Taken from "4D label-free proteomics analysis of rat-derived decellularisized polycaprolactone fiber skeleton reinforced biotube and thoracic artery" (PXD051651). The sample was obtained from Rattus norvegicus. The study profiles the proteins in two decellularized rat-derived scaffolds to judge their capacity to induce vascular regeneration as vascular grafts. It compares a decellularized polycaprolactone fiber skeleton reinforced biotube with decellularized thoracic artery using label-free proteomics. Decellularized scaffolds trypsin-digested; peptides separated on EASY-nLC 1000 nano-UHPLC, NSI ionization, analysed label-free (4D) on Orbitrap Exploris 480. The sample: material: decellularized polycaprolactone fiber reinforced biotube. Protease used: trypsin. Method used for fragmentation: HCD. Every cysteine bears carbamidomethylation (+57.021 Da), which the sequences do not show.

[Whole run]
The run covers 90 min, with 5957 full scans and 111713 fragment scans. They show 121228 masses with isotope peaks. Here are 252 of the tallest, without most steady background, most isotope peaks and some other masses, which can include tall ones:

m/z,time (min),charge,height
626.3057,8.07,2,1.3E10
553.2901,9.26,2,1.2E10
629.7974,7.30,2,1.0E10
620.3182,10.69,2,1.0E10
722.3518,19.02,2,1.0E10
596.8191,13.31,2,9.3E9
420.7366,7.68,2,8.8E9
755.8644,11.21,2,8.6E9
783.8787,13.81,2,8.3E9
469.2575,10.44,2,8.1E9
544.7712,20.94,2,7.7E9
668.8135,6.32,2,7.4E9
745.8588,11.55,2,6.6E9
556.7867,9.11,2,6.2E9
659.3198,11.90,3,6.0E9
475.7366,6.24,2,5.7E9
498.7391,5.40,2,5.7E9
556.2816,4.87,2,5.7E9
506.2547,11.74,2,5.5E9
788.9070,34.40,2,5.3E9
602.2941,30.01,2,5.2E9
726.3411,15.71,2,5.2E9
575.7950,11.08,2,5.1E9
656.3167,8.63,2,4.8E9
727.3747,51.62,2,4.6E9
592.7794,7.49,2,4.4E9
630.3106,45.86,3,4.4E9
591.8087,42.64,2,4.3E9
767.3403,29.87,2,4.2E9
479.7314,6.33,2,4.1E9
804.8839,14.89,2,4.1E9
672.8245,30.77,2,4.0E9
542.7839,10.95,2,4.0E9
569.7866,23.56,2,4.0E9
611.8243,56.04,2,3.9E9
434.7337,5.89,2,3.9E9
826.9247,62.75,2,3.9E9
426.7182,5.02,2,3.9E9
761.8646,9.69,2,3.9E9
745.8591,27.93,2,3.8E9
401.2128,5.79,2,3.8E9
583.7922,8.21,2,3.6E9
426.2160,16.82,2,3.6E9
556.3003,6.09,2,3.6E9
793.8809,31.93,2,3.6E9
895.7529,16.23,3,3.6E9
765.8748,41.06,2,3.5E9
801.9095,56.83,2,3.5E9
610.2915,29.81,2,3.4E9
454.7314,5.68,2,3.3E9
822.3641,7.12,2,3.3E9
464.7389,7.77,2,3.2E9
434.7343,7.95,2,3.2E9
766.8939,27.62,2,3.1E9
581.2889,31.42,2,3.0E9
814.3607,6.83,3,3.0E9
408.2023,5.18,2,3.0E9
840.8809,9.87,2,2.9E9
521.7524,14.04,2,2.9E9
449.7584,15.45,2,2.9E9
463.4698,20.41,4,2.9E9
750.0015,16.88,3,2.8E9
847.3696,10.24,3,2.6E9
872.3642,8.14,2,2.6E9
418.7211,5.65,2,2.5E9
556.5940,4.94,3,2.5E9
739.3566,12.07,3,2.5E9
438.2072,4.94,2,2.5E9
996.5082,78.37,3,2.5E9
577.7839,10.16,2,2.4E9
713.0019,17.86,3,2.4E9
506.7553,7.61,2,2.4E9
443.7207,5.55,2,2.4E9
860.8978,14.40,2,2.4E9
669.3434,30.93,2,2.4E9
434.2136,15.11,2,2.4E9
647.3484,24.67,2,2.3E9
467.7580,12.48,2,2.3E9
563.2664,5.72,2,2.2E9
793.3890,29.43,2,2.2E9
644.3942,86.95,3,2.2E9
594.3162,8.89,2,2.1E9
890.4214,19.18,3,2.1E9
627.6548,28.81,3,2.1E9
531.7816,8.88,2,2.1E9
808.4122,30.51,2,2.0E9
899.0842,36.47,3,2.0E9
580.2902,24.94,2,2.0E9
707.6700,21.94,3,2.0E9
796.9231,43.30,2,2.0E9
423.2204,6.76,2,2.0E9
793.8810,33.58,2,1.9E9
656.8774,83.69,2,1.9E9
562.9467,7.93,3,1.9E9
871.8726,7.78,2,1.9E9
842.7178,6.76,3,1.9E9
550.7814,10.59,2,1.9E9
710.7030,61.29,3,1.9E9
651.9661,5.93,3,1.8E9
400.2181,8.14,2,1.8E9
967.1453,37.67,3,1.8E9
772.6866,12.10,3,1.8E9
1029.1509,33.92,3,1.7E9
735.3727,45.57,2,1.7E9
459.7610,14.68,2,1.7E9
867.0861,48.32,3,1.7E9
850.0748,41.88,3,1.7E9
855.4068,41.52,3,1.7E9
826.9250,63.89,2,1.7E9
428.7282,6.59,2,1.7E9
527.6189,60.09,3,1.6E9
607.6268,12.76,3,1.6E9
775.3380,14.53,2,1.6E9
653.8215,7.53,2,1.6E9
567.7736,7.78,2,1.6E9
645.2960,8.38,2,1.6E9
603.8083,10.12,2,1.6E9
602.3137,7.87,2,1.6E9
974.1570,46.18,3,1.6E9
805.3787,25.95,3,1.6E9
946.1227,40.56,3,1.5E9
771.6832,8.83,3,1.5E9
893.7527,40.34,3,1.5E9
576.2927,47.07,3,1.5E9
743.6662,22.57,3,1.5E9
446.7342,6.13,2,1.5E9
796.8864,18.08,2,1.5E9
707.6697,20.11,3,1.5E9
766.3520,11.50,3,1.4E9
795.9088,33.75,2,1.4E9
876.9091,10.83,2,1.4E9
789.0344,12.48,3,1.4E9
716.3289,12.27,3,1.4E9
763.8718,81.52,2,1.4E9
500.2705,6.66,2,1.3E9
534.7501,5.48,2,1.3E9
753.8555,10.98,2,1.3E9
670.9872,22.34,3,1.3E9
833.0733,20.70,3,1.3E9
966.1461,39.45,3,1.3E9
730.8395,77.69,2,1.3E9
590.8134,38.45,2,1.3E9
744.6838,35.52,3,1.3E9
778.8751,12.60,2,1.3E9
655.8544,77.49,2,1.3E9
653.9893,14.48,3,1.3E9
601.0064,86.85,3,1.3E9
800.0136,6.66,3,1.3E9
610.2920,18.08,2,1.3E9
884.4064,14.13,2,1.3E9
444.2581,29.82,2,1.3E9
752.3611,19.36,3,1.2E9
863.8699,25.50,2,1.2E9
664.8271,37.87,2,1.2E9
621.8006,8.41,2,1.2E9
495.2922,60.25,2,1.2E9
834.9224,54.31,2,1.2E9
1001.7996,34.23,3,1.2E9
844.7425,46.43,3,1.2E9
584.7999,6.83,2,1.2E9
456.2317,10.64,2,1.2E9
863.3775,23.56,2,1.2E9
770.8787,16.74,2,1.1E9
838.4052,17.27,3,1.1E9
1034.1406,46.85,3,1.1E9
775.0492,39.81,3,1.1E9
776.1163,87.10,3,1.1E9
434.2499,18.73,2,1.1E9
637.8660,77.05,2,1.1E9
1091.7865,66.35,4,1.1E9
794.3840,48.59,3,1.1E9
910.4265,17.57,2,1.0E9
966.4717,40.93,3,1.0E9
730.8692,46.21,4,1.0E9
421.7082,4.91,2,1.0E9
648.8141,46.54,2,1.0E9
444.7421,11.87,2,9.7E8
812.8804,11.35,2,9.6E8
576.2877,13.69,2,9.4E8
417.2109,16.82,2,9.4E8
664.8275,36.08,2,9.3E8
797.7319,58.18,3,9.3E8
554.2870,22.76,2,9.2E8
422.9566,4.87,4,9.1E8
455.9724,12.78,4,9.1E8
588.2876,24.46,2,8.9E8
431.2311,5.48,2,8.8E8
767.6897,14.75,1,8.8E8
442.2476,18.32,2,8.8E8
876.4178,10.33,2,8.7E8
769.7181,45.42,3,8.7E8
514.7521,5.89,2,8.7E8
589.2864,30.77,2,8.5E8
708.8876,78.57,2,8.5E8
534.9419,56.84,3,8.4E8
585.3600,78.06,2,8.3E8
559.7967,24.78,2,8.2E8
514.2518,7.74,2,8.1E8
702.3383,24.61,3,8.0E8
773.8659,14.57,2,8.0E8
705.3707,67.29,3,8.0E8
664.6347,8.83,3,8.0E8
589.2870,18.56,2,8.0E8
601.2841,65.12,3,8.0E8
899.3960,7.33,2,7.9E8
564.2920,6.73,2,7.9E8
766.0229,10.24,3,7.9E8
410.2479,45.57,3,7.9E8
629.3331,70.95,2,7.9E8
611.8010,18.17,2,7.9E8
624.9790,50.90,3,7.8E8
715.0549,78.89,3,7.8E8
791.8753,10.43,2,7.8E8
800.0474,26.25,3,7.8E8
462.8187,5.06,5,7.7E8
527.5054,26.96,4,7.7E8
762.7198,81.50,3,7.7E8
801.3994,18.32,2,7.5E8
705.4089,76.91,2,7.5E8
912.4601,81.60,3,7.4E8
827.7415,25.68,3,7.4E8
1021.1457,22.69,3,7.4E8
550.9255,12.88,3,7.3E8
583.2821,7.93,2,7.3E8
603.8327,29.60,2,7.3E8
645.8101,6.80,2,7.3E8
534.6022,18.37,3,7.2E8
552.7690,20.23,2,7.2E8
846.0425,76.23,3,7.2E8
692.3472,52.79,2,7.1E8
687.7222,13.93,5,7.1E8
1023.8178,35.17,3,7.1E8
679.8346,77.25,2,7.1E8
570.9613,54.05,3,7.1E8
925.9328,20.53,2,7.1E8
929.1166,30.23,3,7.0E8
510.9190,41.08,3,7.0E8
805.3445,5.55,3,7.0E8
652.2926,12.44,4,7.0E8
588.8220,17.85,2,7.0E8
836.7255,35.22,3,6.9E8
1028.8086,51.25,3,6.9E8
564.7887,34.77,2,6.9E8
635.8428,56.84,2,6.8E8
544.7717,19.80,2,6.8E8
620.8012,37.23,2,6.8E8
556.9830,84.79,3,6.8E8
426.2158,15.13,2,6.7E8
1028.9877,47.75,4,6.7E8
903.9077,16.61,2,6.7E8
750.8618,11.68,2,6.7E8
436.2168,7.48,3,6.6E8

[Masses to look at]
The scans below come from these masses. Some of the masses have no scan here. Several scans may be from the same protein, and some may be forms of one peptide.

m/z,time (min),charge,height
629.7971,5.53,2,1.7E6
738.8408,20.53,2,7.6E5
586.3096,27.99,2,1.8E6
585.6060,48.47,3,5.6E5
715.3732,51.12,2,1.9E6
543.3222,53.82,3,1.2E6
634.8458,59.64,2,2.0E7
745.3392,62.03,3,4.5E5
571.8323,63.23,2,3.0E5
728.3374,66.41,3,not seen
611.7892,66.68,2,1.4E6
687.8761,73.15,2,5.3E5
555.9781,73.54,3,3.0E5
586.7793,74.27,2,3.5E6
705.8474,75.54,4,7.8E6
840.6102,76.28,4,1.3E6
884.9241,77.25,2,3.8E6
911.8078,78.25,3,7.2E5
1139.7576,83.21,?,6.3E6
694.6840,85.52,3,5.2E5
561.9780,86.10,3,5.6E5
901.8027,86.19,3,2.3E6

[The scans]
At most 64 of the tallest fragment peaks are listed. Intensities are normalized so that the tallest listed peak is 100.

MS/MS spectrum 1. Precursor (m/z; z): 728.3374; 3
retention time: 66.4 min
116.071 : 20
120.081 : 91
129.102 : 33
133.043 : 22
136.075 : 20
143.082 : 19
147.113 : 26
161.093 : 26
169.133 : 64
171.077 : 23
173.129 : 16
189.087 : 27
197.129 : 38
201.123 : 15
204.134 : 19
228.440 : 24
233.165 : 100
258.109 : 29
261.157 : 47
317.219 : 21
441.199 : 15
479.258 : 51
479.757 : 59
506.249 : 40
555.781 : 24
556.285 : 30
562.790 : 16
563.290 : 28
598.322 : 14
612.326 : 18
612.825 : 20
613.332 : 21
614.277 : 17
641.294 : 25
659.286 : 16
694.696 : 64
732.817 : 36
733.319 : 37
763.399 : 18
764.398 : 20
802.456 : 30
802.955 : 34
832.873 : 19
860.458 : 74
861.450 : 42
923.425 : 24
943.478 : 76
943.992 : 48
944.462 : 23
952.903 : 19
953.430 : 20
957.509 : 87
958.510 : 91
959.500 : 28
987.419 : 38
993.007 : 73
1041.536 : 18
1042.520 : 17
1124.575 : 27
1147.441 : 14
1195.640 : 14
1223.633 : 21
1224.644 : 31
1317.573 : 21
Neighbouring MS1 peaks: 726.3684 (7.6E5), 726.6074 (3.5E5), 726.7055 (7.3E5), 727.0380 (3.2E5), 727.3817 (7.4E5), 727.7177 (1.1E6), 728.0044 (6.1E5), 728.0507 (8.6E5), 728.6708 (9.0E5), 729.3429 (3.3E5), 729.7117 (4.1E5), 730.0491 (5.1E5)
Likeliest peptide: FIQESIFGLCPHM[Oxidation]TEDNK with an M+1 precursor (70%); FIQESIFGLCP[Oxidation]HMTEDNK with an M+1 precursor (20%)
Localization is not certain.
What each peak is, assuming the first:
mz,ion
147.113,y1
987.419,y8
1147.441,y9
1317.573,y11
659.286,y11^2+
732.817,y12^2+
832.873,y14^2+
261.157,b2
129.102,y1-H2O
923.425,y8-CH4SO
952.903,b16-NH3^2+
233.165,a2
120.081,immonium F
133.043,immonium C(cam)
733.319,y12^2+ isotope

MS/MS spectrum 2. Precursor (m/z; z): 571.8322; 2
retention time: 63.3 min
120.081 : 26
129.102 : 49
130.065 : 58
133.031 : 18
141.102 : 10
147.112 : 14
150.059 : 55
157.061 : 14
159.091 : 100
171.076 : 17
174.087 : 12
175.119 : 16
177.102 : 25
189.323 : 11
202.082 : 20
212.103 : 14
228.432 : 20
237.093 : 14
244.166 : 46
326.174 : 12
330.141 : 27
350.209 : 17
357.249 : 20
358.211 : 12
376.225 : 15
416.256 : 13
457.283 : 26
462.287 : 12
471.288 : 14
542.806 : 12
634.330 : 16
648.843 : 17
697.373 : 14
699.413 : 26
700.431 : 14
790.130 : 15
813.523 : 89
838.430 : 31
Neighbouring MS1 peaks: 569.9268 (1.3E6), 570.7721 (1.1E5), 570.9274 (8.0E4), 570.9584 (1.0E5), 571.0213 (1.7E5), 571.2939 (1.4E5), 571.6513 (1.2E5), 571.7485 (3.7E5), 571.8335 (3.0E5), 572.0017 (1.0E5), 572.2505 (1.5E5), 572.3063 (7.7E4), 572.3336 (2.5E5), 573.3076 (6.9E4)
Likeliest peptide: NSQPFLVLPK (98%)
What each peak is:
mz,ion
147.112,y1
244.166,y2
357.249,y3
813.523,y7
202.082,b2
330.141,b3
129.102,y1-H2O
174.087,a2
358.211,internal PFL
457.283,internal PFLV
120.081,immonium F

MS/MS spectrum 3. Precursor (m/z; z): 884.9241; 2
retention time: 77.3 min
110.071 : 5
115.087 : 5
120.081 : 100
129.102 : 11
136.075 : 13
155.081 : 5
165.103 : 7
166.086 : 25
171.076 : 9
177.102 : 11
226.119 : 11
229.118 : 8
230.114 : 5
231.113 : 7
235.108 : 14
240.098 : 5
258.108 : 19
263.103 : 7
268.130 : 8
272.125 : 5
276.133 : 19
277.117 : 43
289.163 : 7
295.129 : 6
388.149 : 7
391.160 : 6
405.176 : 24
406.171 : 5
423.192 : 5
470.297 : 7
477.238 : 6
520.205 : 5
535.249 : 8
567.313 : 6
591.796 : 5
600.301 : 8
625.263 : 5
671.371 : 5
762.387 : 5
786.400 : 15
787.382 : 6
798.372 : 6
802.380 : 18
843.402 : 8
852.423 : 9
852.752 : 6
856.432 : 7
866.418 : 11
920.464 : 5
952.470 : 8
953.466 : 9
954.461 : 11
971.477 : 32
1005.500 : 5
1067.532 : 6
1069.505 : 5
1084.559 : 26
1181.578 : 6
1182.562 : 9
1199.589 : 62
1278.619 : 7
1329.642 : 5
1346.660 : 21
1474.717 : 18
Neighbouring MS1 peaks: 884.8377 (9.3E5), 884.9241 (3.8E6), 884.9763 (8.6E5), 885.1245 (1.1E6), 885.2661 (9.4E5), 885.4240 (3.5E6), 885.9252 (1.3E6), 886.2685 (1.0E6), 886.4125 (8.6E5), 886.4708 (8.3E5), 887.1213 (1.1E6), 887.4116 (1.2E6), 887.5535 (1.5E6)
Likeliest peptide: KLDLNSDGQLDFQEF (99%)
What each peak is:
mz,ion
166.086,y1
295.129,y2
423.192,y3
798.372,y6
470.297,b4
671.371,b6
786.400,b7
971.477,b9
1084.559,b10
1199.589,b11
600.301,b11^2+
1346.660,b12
1474.717,b13
802.380,b14^2+
277.117,y2-H2O
405.176,y3-H2O
567.313,b5-NH3
953.466,b9-H2O
954.461,b9-NH3
477.238,b9-H2O^2+
1067.532,b10-NH3
1181.578,b11-H2O
1182.562,b11-NH3
1329.642,b12-NH3
229.118,internal LD
230.114,internal QE-CO
235.108,internal DF-CO
240.098,internal QE-H2O
258.108,internal QE
263.103,internal DF
276.133,internal FQ
391.160,internal DFQ
520.205,internal DFQE
120.081,immonium F

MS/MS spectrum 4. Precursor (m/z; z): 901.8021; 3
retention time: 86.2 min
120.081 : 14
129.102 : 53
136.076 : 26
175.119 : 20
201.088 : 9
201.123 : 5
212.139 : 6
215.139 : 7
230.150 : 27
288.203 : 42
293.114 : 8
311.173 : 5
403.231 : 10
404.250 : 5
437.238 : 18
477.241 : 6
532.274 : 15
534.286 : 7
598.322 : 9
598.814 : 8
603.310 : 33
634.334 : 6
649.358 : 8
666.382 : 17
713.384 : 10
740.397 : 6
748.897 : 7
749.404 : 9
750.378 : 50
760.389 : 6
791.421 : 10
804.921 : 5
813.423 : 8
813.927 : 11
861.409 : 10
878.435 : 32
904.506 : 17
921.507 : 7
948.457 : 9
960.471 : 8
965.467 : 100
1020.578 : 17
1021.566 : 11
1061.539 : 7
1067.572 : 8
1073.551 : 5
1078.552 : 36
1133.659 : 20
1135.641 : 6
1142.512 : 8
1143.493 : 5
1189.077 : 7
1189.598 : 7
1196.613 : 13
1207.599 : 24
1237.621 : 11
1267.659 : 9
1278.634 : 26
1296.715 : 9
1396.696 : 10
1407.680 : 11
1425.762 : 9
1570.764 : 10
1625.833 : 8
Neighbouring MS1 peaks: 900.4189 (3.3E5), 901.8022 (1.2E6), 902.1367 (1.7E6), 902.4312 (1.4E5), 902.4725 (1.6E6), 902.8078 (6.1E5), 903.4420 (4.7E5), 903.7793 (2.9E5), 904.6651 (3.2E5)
Likeliest peptide: TKPPLEPGTVLYEAELSQFAEDIR (98%)
What each peak is:
mz,ion
175.119,y1
288.203,y2
403.231,y3
532.274,y4
603.310,y5
750.378,y6
878.435,y7
965.467,y8
1078.552,y9
1207.599,y10
1278.634,y11
1407.680,y12
1237.621,y22^2+
230.150,b2
666.382,b6
921.507,b9
1020.578,b10
1133.659,b11
1296.715,b12
1425.762,b13
713.384,b13^2+
748.897,b14^2+
1625.833,b15
813.423,b15^2+
861.409,y7-NH3
948.457,y8-NH3
1061.539,y9-NH3
1189.598,y10-H2O
212.139,b2-H2O
649.358,b6-NH3
740.397,b14-NH3^2+
804.921,b15-NH3^2+
201.088,internal EA
201.123,internal TV
293.114,internal YE
437.238,internal PPLE
120.081,immonium F
136.076,immonium Y
749.404,b14^2+ isotope
813.927,b15^2+ isotope

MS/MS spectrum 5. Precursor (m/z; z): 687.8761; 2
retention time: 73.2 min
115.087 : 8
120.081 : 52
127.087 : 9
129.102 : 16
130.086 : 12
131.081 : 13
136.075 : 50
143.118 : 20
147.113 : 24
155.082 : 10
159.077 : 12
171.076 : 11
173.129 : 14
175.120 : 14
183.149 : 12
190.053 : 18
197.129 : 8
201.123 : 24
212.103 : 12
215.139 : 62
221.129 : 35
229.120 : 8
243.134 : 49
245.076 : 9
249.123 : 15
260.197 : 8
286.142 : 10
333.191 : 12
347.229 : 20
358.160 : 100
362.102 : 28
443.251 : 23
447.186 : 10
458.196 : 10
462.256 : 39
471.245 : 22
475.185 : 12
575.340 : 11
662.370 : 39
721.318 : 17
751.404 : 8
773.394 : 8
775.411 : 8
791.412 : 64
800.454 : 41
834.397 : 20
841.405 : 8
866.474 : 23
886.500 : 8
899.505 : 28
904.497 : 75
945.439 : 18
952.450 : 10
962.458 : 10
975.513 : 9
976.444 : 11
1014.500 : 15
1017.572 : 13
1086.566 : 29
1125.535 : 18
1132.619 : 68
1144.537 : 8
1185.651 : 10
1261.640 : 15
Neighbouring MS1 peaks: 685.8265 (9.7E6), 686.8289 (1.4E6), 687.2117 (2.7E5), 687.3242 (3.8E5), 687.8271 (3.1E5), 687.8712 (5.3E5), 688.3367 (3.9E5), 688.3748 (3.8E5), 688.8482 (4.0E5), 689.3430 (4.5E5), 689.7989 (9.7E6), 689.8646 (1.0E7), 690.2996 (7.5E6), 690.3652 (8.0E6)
Likeliest peptide: LEDILESIN[Deamidated]SIK (90%)
What each peak is:
mz,ion
147.113,y1
260.197,y2
347.229,y3
462.256,y4
575.340,y5
662.370,y6
791.412,y7
904.497,y8
1017.572,y9
1132.619,y10
1261.640,y11
243.134,b2
358.160,b3
471.245,b4
129.102,y1-H2O
130.086,y1-NH3
215.139,a2
443.251,a4
173.129,internal SI-CO
201.123,internal SI
229.120,internal DI
245.076,internal ED

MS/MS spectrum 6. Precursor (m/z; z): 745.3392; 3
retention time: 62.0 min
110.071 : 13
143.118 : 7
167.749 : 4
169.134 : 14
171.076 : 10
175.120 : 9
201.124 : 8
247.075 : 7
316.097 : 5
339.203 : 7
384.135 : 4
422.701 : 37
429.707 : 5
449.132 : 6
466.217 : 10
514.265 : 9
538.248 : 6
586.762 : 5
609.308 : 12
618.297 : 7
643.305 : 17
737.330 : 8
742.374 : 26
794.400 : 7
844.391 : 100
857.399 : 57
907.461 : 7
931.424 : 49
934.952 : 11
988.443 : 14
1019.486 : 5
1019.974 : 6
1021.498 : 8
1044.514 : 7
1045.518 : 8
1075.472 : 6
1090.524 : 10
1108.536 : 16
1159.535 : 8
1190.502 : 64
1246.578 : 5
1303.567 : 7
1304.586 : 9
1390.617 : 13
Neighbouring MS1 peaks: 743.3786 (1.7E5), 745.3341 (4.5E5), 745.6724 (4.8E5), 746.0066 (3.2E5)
Likeliest peptide: AQADLQVDM[Oxidation]SDLSPEEQWR (90%)
What each peak is:
mz,ion
175.120,y1
618.297,y4
844.391,y6
422.701,y6^2+
931.424,y7
466.217,y7^2+
1044.514,y8
1159.535,y9
1246.578,y10
988.443,b9
1075.472,b10
1190.502,b11
1303.567,b12
1390.617,b13
609.308,b6-H2O
201.124,internal LS
1045.518,y8 isotope

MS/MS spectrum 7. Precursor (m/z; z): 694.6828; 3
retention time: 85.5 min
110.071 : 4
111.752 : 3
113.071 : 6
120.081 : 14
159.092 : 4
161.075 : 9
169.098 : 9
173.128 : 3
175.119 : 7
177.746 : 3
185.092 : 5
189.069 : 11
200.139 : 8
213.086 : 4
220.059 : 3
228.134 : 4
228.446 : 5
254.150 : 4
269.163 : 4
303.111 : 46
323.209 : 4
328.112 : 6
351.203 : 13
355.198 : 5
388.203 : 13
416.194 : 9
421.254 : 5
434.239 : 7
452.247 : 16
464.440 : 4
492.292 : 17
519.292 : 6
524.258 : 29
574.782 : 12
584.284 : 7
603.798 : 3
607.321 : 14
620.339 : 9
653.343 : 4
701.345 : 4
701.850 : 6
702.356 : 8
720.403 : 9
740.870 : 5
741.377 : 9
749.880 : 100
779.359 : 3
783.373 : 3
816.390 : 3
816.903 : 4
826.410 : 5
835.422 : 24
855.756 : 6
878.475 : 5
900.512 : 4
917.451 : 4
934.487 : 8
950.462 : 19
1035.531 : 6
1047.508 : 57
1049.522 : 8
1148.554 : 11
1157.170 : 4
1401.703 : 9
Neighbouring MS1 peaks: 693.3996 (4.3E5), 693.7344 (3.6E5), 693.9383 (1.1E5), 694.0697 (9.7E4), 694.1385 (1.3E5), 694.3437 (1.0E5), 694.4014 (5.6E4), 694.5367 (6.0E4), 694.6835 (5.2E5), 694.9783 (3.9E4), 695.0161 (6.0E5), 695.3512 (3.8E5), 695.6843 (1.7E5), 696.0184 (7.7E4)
Likeliest peptide: GMNLPAPPGVTPDDLDAFVR (99%)
What each peak is:
mz,ion
175.119,y1
421.254,y3
492.292,y4
607.321,y5
720.403,y6
950.462,y8
1047.508,y9
524.258,y9^2+
1148.554,y10
574.782,y10^2+
1401.703,y13
701.345,y13^2+
749.880,y14^2+
189.069,b2
303.111,b3
416.194,b4
584.284,b6
835.422,b9
934.487,b10
1035.531,b11
740.870,y14-H2O^2+
741.377,y14-NH3^2+
917.451,b10-NH3
161.075,a2
388.203,a4
169.098,internal PA
185.092,internal PD-CO
200.139,internal NL-CO
213.086,internal PD
228.134,internal NL
254.150,internal PGV
328.112,internal PDD
351.203,internal PPGV
355.198,internal PGVT
452.247,internal PPGVT
519.292,internal PAPPGV
120.081,immonium F
701.850,y13^2+ isotope
702.356,y13^2+ 2nd isotope

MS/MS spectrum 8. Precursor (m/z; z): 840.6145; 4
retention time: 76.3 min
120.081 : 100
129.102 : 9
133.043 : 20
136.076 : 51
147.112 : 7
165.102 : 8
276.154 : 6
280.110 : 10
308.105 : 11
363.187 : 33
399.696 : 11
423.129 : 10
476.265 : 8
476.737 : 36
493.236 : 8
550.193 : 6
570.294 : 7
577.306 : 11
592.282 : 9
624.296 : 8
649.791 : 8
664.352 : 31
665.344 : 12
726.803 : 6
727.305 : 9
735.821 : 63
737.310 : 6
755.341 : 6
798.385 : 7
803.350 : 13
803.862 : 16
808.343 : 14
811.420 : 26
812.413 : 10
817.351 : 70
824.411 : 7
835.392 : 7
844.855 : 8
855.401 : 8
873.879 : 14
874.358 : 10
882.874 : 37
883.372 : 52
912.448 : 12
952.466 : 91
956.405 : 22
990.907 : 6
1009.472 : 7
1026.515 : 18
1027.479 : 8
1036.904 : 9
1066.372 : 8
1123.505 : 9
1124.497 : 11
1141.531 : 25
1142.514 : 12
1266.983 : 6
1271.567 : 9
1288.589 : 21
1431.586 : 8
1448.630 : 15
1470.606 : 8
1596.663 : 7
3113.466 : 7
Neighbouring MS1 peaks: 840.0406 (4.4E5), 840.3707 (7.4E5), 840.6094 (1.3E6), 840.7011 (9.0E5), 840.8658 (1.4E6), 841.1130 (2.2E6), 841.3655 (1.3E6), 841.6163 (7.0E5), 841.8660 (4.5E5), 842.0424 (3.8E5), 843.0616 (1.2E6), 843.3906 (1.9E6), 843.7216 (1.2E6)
Likeliest peptide: KSDGVHTVETEDGDYMFCFDNTFSTISEK (99%)
What each peak is:
mz,ion
147.112,y1
276.154,y2
363.187,y3
476.265,y4
664.352,y6
811.420,y7
1026.515,y9
1141.531,y10
1288.589,y11
1448.630,y12
824.411,b8
592.282,b11^2+
649.791,b12^2+
1470.606,b14
735.821,b14^2+
817.351,b15^2+
882.874,b16^2+
956.405,b17^2+
129.102,y1-H2O
1009.472,y9-NH3
1123.505,y10-H2O
1124.497,y10-NH3
1271.567,y11-NH3
1431.586,y12-NH3
726.803,b14-H2O^2+
727.305,b14-NH3^2+
808.343,b15-H2O^2+
873.879,b16-H2O^2+
874.358,b16-NH3^2+
280.110,internal FC-CO
308.105,internal FC
423.129,internal CFD
120.081,immonium F
133.043,immonium C(cam)
136.076,immonium Y
883.372,b16^2+ isotope

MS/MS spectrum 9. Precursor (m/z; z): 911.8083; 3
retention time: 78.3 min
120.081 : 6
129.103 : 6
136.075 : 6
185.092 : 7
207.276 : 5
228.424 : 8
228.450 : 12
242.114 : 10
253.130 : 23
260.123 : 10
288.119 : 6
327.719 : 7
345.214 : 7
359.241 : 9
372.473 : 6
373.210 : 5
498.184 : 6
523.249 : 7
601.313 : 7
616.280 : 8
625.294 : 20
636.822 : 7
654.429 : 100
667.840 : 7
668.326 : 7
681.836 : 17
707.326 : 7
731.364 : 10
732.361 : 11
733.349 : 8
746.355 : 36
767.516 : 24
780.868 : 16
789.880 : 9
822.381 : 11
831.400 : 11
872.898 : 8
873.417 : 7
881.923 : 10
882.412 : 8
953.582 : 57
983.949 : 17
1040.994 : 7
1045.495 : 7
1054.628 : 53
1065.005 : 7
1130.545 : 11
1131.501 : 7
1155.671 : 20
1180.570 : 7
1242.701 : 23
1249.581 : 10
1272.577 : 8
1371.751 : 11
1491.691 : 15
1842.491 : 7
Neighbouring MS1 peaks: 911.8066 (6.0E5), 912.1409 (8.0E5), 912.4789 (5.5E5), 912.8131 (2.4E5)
Likeliest peptide: KTFSHELSDFGLESTTGEIPVVAIR (90%)
What each peak is:
mz,ion
359.241,y3
654.429,y6
327.719,y6^2+
767.516,y7
953.582,y9
1054.628,y10
1155.671,y11
1242.701,y12
1371.751,y13
601.313,b5
1045.495,b9
523.249,b9^2+
1249.581,b11
625.294,b11^2+
681.836,b12^2+
1491.691,b13
746.355,b13^2+
789.880,b14^2+
983.949,b18^2+
616.280,b11-H2O^2+
780.868,b14-H2O^2+
831.400,b15-H2O^2+
881.923,b16-H2O^2+
882.412,b16-NH3^2+
242.114,internal TTG-H2O
260.123,internal TTG
288.119,internal TGE
120.081,immonium F

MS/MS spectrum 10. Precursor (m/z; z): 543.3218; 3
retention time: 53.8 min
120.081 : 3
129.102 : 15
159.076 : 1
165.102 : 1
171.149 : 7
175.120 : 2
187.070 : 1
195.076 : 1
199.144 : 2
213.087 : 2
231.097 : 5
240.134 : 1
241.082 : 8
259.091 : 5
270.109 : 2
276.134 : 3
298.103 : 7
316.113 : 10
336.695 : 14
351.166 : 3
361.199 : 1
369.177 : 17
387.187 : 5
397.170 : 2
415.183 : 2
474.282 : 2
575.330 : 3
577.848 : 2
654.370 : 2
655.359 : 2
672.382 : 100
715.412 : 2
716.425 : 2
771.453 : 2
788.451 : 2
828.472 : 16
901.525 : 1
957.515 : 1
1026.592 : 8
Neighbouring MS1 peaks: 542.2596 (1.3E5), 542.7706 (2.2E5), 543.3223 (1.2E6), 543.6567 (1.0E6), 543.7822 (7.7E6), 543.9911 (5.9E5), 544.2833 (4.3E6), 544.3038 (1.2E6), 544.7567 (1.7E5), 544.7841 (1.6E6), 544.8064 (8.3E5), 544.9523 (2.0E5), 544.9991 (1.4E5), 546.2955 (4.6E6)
Likeliest peptide: VVFQKPGGVSAALNLK (90%)
What each peak is:
mz,ion
716.425,y7
1026.592,y11
577.848,y12^2+
715.412,y14^2+
199.144,b2
129.102,y1-H2O
171.149,a2
120.081,immonium F

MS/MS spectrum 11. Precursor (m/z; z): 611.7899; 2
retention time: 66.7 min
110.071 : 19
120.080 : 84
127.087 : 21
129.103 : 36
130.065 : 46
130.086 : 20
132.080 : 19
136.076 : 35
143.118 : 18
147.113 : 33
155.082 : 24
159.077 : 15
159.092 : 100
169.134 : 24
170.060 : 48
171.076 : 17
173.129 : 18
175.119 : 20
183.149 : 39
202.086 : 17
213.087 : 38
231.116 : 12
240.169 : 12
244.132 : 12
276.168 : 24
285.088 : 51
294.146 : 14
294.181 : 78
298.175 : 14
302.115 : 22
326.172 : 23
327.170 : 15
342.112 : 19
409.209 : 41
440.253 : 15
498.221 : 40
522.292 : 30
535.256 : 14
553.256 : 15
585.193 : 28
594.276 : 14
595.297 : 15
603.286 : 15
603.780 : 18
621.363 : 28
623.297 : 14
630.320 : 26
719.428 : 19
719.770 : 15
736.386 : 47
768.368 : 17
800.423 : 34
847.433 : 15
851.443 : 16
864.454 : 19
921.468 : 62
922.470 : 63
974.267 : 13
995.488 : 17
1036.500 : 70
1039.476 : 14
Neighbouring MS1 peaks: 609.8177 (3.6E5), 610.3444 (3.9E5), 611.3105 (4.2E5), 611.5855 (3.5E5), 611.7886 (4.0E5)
Likeliest peptide: WDGQDVLDFK (99%)
What each peak is:
mz,ion
147.113,y1
294.181,y2
409.209,y3
522.292,y4
621.363,y5
736.386,y6
864.454,y7
921.468,y8
1036.500,y9
302.115,b2
129.103,y1-H2O
130.086,y1-NH3
585.193,b5-NH3
603.286,precursor-NH3^2+
120.080,immonium F
159.092,immonium W
922.470,y8 isotope

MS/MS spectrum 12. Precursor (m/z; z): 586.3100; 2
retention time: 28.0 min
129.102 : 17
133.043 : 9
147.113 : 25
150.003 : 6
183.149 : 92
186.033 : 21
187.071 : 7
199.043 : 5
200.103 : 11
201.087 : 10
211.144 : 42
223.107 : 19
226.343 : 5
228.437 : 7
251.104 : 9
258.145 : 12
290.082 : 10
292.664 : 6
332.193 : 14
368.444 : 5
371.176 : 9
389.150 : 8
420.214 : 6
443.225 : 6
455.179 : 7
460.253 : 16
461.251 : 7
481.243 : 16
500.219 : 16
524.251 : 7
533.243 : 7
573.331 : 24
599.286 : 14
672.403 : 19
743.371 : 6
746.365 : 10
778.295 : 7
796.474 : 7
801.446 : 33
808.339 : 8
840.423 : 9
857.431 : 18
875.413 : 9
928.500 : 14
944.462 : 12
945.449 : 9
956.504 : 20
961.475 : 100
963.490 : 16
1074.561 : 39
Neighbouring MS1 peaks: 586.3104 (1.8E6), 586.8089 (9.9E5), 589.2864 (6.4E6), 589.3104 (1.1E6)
Likeliest peptide: PLCEVLQGQK (99%)
What each peak is:
mz,ion
147.113,y1
332.193,y3
460.253,y4
573.331,y5
672.403,y6
801.446,y7
961.475,y8
481.243,y8^2+
1074.561,y9
211.144,b2
371.176,b3
500.219,b4
599.286,b5
840.423,b7
129.102,y1-H2O
258.145,y2-NH3
443.225,y4-NH3
944.462,y8-NH3
183.149,a2
290.082,internal CE
389.150,internal CEV
133.043,immonium C(cam)

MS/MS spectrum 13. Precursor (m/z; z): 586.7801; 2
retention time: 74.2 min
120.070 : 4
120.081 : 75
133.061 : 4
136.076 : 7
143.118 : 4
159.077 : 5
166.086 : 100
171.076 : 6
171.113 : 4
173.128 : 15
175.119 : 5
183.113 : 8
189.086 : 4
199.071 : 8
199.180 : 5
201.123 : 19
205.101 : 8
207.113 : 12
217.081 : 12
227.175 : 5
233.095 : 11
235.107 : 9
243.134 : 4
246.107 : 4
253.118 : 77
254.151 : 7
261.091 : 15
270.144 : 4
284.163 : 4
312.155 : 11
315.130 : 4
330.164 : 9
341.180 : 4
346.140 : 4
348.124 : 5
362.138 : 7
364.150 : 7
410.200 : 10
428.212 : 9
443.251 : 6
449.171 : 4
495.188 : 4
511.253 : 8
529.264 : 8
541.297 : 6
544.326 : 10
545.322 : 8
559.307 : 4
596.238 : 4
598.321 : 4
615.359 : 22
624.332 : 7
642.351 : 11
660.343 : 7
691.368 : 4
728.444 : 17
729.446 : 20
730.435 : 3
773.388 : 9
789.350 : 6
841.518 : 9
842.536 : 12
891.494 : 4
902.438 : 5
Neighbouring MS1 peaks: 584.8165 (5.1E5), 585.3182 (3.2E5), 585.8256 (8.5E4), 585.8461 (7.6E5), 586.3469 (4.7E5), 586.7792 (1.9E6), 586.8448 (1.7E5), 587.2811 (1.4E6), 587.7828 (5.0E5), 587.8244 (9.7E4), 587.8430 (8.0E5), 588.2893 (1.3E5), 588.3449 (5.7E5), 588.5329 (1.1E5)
Likeliest peptide: LSASSLTMESF (99%)
What each peak is:
mz,ion
166.086,y1
253.118,y2
201.123,b2
559.307,b6
235.107,y2-H2O
364.150,y3-H2O
495.188,y4-H2O
596.238,y5-H2O
183.113,b2-H2O
254.151,b3-H2O
341.180,b4-H2O
428.212,b5-H2O
541.297,b6-H2O
642.351,b7-H2O
773.388,b8-H2O
173.128,a2
159.077,internal SA
189.086,internal ES-CO
199.071,internal ES-H2O
205.101,internal TM-CO
217.081,internal ES
233.095,internal TM
246.107,internal SAS
261.091,internal ME
348.124,internal MES
362.138,internal TME
449.171,internal TMES
120.081,immonium F

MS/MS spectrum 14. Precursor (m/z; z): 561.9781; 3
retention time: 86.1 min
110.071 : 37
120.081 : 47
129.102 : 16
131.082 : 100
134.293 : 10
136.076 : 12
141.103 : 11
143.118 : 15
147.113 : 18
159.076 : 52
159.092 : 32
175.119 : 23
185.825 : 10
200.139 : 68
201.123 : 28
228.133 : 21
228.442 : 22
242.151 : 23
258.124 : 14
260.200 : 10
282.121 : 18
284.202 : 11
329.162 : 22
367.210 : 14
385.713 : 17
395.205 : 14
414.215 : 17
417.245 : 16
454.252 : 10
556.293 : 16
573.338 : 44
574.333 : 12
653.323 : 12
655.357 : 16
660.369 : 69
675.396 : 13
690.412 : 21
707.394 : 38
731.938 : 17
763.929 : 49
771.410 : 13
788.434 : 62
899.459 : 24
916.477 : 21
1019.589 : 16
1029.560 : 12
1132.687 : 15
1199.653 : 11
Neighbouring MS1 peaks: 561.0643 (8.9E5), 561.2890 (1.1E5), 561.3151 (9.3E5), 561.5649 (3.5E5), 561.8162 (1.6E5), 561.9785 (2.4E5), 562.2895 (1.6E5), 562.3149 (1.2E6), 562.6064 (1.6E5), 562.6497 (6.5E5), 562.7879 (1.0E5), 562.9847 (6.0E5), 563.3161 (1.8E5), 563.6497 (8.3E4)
Likeliest peptide: NLWAAVLQQSGVLER (99%)
What each peak is:
mz,ion
175.119,y1
417.245,y3
573.338,y5
660.369,y6
788.434,y7
916.477,y8
1029.560,y9
1199.653,y11
228.133,b2
414.215,b3
556.293,b5
655.357,b6
771.410,y7-NH3
385.713,y7-H2O^2+
899.459,y8-NH3
200.139,a2
242.151,internal LQ
258.124,internal WA
329.162,internal WAA
159.092,immonium W

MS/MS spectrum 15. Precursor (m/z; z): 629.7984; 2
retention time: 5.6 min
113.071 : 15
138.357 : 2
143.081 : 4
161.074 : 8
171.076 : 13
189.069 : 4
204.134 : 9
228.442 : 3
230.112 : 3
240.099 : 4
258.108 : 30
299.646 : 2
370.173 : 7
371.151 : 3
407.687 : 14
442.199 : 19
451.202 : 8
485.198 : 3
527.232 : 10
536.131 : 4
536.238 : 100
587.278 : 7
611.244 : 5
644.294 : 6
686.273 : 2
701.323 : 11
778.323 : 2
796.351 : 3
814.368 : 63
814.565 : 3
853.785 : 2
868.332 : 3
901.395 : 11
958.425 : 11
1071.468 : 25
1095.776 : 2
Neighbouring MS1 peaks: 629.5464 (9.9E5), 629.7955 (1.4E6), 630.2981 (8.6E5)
Likeliest peptide: not identified

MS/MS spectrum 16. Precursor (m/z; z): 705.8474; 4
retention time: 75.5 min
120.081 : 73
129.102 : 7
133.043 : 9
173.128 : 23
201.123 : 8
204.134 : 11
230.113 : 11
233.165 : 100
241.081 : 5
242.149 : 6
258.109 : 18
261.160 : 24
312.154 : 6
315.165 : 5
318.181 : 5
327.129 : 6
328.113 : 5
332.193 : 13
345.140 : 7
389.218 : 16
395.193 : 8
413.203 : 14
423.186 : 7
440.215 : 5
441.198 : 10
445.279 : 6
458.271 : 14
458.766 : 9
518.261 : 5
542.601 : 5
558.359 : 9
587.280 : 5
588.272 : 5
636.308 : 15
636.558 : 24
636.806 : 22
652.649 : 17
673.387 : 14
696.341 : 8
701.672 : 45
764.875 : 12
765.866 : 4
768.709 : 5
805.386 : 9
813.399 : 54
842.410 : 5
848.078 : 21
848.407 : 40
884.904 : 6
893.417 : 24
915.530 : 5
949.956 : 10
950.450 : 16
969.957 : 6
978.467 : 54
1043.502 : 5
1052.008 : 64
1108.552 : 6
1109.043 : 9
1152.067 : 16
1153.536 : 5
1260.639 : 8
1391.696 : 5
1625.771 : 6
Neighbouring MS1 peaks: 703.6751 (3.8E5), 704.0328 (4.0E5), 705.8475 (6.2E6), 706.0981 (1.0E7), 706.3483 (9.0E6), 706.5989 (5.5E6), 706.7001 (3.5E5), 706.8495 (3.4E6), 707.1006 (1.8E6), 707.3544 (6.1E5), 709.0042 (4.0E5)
Likeliest peptide: FIQESIFGLCPHMTEDNKDLIQGK (99%)
What each peak is:
mz,ion
204.134,y2
332.193,y3
445.279,y4
558.359,y5
673.387,y6
915.530,y8
458.271,y8^2+
1260.639,y11
1391.696,y12
696.341,y12^2+
764.875,y13^2+
1625.771,y14
813.399,y14^2+
542.601,y14^3+
893.417,y15^2+
949.956,y16^2+
978.467,y17^2+
652.649,y17^3+
1052.008,y18^2+
701.672,y18^3+
1108.552,y19^2+
1152.067,y20^2+
261.160,b2
389.218,b3
518.261,b4
129.102,y1-H2O
315.165,y3-NH3
884.904,y15-NH3^2+
969.957,y17-NH3^2+
1043.502,y18-NH3^2+
587.280,b5-H2O
588.272,b5-NH3
848.407,b7-NH3
233.165,a2
173.128,internal SI-CO
201.123,internal SI
230.113,internal QE-CO
242.149,internal IQ
258.109,internal QE
318.181,internal IFG
327.129,internal QES-H2O
345.140,internal QES
120.081,immonium F
133.043,immonium C(cam)
950.450,y16^2+ isotope
1109.043,y19^2+ isotope

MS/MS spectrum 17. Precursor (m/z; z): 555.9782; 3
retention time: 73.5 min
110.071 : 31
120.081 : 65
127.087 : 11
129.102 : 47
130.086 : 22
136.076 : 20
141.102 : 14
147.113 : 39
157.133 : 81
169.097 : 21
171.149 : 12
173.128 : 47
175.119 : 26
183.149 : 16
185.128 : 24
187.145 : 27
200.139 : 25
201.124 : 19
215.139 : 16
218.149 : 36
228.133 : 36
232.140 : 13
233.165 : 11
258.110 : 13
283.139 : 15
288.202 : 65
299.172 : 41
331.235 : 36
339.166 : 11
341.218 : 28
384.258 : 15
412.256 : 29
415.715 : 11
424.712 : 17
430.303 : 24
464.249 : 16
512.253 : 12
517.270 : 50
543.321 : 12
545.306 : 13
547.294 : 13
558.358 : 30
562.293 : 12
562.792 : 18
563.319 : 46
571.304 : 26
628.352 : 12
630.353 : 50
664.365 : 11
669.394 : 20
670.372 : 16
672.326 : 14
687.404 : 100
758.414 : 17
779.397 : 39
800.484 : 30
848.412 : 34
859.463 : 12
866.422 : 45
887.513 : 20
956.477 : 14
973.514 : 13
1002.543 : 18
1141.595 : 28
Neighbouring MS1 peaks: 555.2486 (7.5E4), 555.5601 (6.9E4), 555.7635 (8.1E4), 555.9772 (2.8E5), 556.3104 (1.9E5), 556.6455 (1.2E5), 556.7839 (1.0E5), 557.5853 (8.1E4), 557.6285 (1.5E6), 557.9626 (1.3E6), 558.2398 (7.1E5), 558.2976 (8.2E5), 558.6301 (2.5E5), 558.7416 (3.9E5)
Likeliest peptide: AINLLPANTQINDIR (99%)
What each peak is:
mz,ion
175.119,y1
288.202,y2
517.270,y4
630.353,y5
758.414,y6
859.463,y7
973.514,y8
1141.595,y10
571.304,y10^2+
185.128,b2
299.172,b3
412.256,b4
956.477,y8-NH3
562.293,y10-H2O^2+
562.792,y10-NH3^2+
157.133,a2
384.258,a4
283.139,internal PAN
341.218,internal INL

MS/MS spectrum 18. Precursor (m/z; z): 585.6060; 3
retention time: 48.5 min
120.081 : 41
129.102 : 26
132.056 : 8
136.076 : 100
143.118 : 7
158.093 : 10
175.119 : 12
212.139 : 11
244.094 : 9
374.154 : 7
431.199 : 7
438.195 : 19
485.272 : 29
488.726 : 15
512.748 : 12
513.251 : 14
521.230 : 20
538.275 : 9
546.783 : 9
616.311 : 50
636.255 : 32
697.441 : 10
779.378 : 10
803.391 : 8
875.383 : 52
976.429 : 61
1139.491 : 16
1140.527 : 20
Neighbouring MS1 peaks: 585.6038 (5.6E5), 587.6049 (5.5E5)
Likeliest peptide: KGADIMYTGT[Dehydrated]VDCWR (85%)
What each peak is:
mz,ion
175.119,y1
521.230,y3
636.255,y4
875.383,y7
438.195,y7^2+
976.429,y8
1139.491,y9
485.272,b5
616.311,b6
779.378,b7
158.093,y1-NH3
120.081,b3-H2O^2+
244.094,internal GAD
431.199,internal ADIM
136.076,immonium Y

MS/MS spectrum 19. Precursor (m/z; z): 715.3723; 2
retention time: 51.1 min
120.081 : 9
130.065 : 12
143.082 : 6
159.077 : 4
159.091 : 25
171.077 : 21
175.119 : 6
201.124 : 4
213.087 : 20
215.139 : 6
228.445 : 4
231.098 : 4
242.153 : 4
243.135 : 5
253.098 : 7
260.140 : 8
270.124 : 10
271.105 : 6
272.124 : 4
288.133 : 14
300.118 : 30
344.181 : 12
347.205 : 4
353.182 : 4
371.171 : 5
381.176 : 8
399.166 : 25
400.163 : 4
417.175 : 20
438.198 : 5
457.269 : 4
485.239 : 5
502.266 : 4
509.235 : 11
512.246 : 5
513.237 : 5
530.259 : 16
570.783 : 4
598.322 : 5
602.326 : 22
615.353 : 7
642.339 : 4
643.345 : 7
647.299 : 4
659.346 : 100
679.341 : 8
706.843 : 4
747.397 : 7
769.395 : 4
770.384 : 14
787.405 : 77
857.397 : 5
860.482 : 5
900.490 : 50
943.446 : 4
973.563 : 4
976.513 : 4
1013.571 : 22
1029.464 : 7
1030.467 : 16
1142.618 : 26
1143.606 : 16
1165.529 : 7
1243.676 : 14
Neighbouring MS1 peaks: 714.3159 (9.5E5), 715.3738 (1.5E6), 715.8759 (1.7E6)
Likeliest peptide: WTELLQGPSAATR (99%)
What each peak is:
mz,ion
175.119,y1
347.205,y3
602.326,y6
659.346,y7
787.405,y8
900.490,y9
1013.571,y10
1142.618,y11
1243.676,y12
288.133,b2
417.175,b3
530.259,b4
643.345,b5
769.395,y8-H2O
770.384,y8-NH3
270.124,b2-H2O
399.166,b3-H2O
512.246,b4-H2O
260.140,a2
502.266,a4
615.353,a5
143.082,internal AA
159.077,internal SA
213.087,internal TE-H2O
215.139,internal EL-CO
231.098,internal TE
243.135,internal EL
344.181,internal TEL
159.091,immonium W

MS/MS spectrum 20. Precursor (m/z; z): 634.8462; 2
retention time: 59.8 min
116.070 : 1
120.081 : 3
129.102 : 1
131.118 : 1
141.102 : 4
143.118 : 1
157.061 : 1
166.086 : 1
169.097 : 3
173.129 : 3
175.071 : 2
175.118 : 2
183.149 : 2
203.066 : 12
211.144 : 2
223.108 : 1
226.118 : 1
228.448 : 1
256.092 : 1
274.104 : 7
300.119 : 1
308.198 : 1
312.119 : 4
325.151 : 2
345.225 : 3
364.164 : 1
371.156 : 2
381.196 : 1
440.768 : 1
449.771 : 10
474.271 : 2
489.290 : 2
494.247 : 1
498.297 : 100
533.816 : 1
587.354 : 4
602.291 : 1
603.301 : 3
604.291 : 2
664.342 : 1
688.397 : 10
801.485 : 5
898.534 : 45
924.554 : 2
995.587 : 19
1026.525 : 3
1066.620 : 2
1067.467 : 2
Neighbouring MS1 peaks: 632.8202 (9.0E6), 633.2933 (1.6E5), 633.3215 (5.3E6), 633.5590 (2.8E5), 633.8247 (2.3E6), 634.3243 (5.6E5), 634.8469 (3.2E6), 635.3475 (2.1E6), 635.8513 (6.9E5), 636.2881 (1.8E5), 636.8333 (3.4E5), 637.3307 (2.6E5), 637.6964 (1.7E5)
Likeliest peptide: SDAPPLTLEGIR (99%)
What each peak is:
mz,ion
175.118,y1
345.225,y3
474.271,y4
587.354,y5
688.397,y6
801.485,y7
898.534,y8
449.771,y8^2+
995.587,y9
498.297,y9^2+
1066.620,y10
533.816,y10^2+
203.066,b2
274.104,b3
371.156,b4
440.768,y8-H2O^2+
489.290,y9-H2O^2+
256.092,b3-H2O
175.071,a2
141.102,internal AP-CO
169.097,internal AP
183.149,internal PL-CO
211.144,internal PL
308.198,internal PPL

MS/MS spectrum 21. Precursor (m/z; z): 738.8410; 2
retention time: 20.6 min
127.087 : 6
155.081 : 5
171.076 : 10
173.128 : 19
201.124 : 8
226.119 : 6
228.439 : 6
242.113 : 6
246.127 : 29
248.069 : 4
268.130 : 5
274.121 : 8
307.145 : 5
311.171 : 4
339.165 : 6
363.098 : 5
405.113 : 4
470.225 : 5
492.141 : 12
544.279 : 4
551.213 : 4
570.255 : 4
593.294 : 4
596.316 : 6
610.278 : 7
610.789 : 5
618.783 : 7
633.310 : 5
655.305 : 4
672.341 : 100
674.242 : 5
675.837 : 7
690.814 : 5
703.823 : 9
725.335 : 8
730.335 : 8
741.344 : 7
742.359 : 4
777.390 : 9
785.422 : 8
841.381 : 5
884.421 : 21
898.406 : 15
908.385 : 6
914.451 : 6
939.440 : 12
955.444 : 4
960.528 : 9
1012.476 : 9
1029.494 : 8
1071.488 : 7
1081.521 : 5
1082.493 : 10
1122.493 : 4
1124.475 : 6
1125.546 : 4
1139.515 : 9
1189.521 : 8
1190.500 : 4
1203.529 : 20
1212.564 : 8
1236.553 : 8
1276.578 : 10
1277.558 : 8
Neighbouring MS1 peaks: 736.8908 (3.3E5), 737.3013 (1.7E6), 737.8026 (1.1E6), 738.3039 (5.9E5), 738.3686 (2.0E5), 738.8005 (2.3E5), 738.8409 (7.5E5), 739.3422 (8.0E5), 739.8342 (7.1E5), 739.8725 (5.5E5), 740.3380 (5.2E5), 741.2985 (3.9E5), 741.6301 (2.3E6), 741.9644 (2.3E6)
Likeliest peptide: SISCDEIPGQQSR (99%)
What each peak is:
mz,ion
672.341,y6
785.422,y7
914.451,y8
1029.494,y9
1189.521,y10
1276.578,y11
201.124,b2
655.305,y6-NH3
1012.476,y9-NH3
674.242,b6-H2O
173.128,a2
730.335,precursor-NH3^2+
363.098,internal SCD
492.141,internal SCDE

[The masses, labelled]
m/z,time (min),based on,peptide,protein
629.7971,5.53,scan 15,no label,-
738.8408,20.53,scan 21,SISCDEIPGQQSR,Cfp
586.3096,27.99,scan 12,PLCEVLQGQK,Cfp
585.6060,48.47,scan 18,KGADIMYTGT[Dehydrated]VDCWR,Slc25a4
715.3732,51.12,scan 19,WTELLQGPSAATR,Stx6
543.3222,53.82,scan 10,VVFQKPGGVSAALNLK,Rrp7a
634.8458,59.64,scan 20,SDAPPLTLEGIR,Ndufab1
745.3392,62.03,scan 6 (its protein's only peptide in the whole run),AQADLQVDM[Oxidation]SDLSPEEQWR,Rnf121 (rests on one peptide)
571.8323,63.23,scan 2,NSQPFLVLPK,Niban1
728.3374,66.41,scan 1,FIQESIFGLCPHM[Oxidation]TEDNK with an M+1 precursor (site uncertain),Pdia3
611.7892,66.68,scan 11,WDGQDVLDFK,Acox3
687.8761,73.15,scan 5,LEDILESIN[Deamidated]SIK,Tmed5
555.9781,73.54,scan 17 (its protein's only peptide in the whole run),AINLLPANTQINDIR,Vps39 (rests on one peptide)
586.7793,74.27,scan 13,LSASSLTMESF,Hnrnpu
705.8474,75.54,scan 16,FIQESIFGLCPHMTEDNKDLIQGK,Pdia3
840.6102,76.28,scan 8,KSDGVHTVETEDGDYMFCFDNTFSTISEK,Tmed5
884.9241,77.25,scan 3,KLDLNSDGQLDFQEF,S100a11
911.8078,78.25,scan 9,KTFSHELSDFGLESTTGEIPVVAIR,Pdia3
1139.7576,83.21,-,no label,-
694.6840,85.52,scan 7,GMNLPAPPGVTPDDLDAFVR,Cc2d1b
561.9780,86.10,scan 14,NLWAAVLQQSGVLER,Acox3
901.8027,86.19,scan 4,TKPPLEPGTVLYEAELSQFAEDIR,Niban1

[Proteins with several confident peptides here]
- Scans 1, 9 and 16: 3 peptides of Protein disulfide-isomerase A3 (Pdia3, P11598). These scans cover residues 235-258 and 305-329 of its 505 residues.
- Scans 2 and 4: 2 peptides of Protein Niban 1 (Niban1, Q9ESN0). These scans cover residues 61-84 and 150-159 of its 937 residues.
- Scans 5 and 8: 2 peptides of Transmembrane emp24 domain-containing protein 5 (Tmed5, Q6AXN3). These scans cover residues 90-118 and 153-164 of its 229 residues.
- Scans 11 and 14: 2 peptides of Peroxisomal acyl-coenzyme A oxidase 3 (Acox3, Q63448). These scans cover residues 39-48 and 665-679 of its 700 residues.
- Scans 12 and 21: 2 peptides of Complement factor properdin (Cfp, A0ABZ3NNK5). These scans cover residues 358-370 and 461-470 of its 493 residues.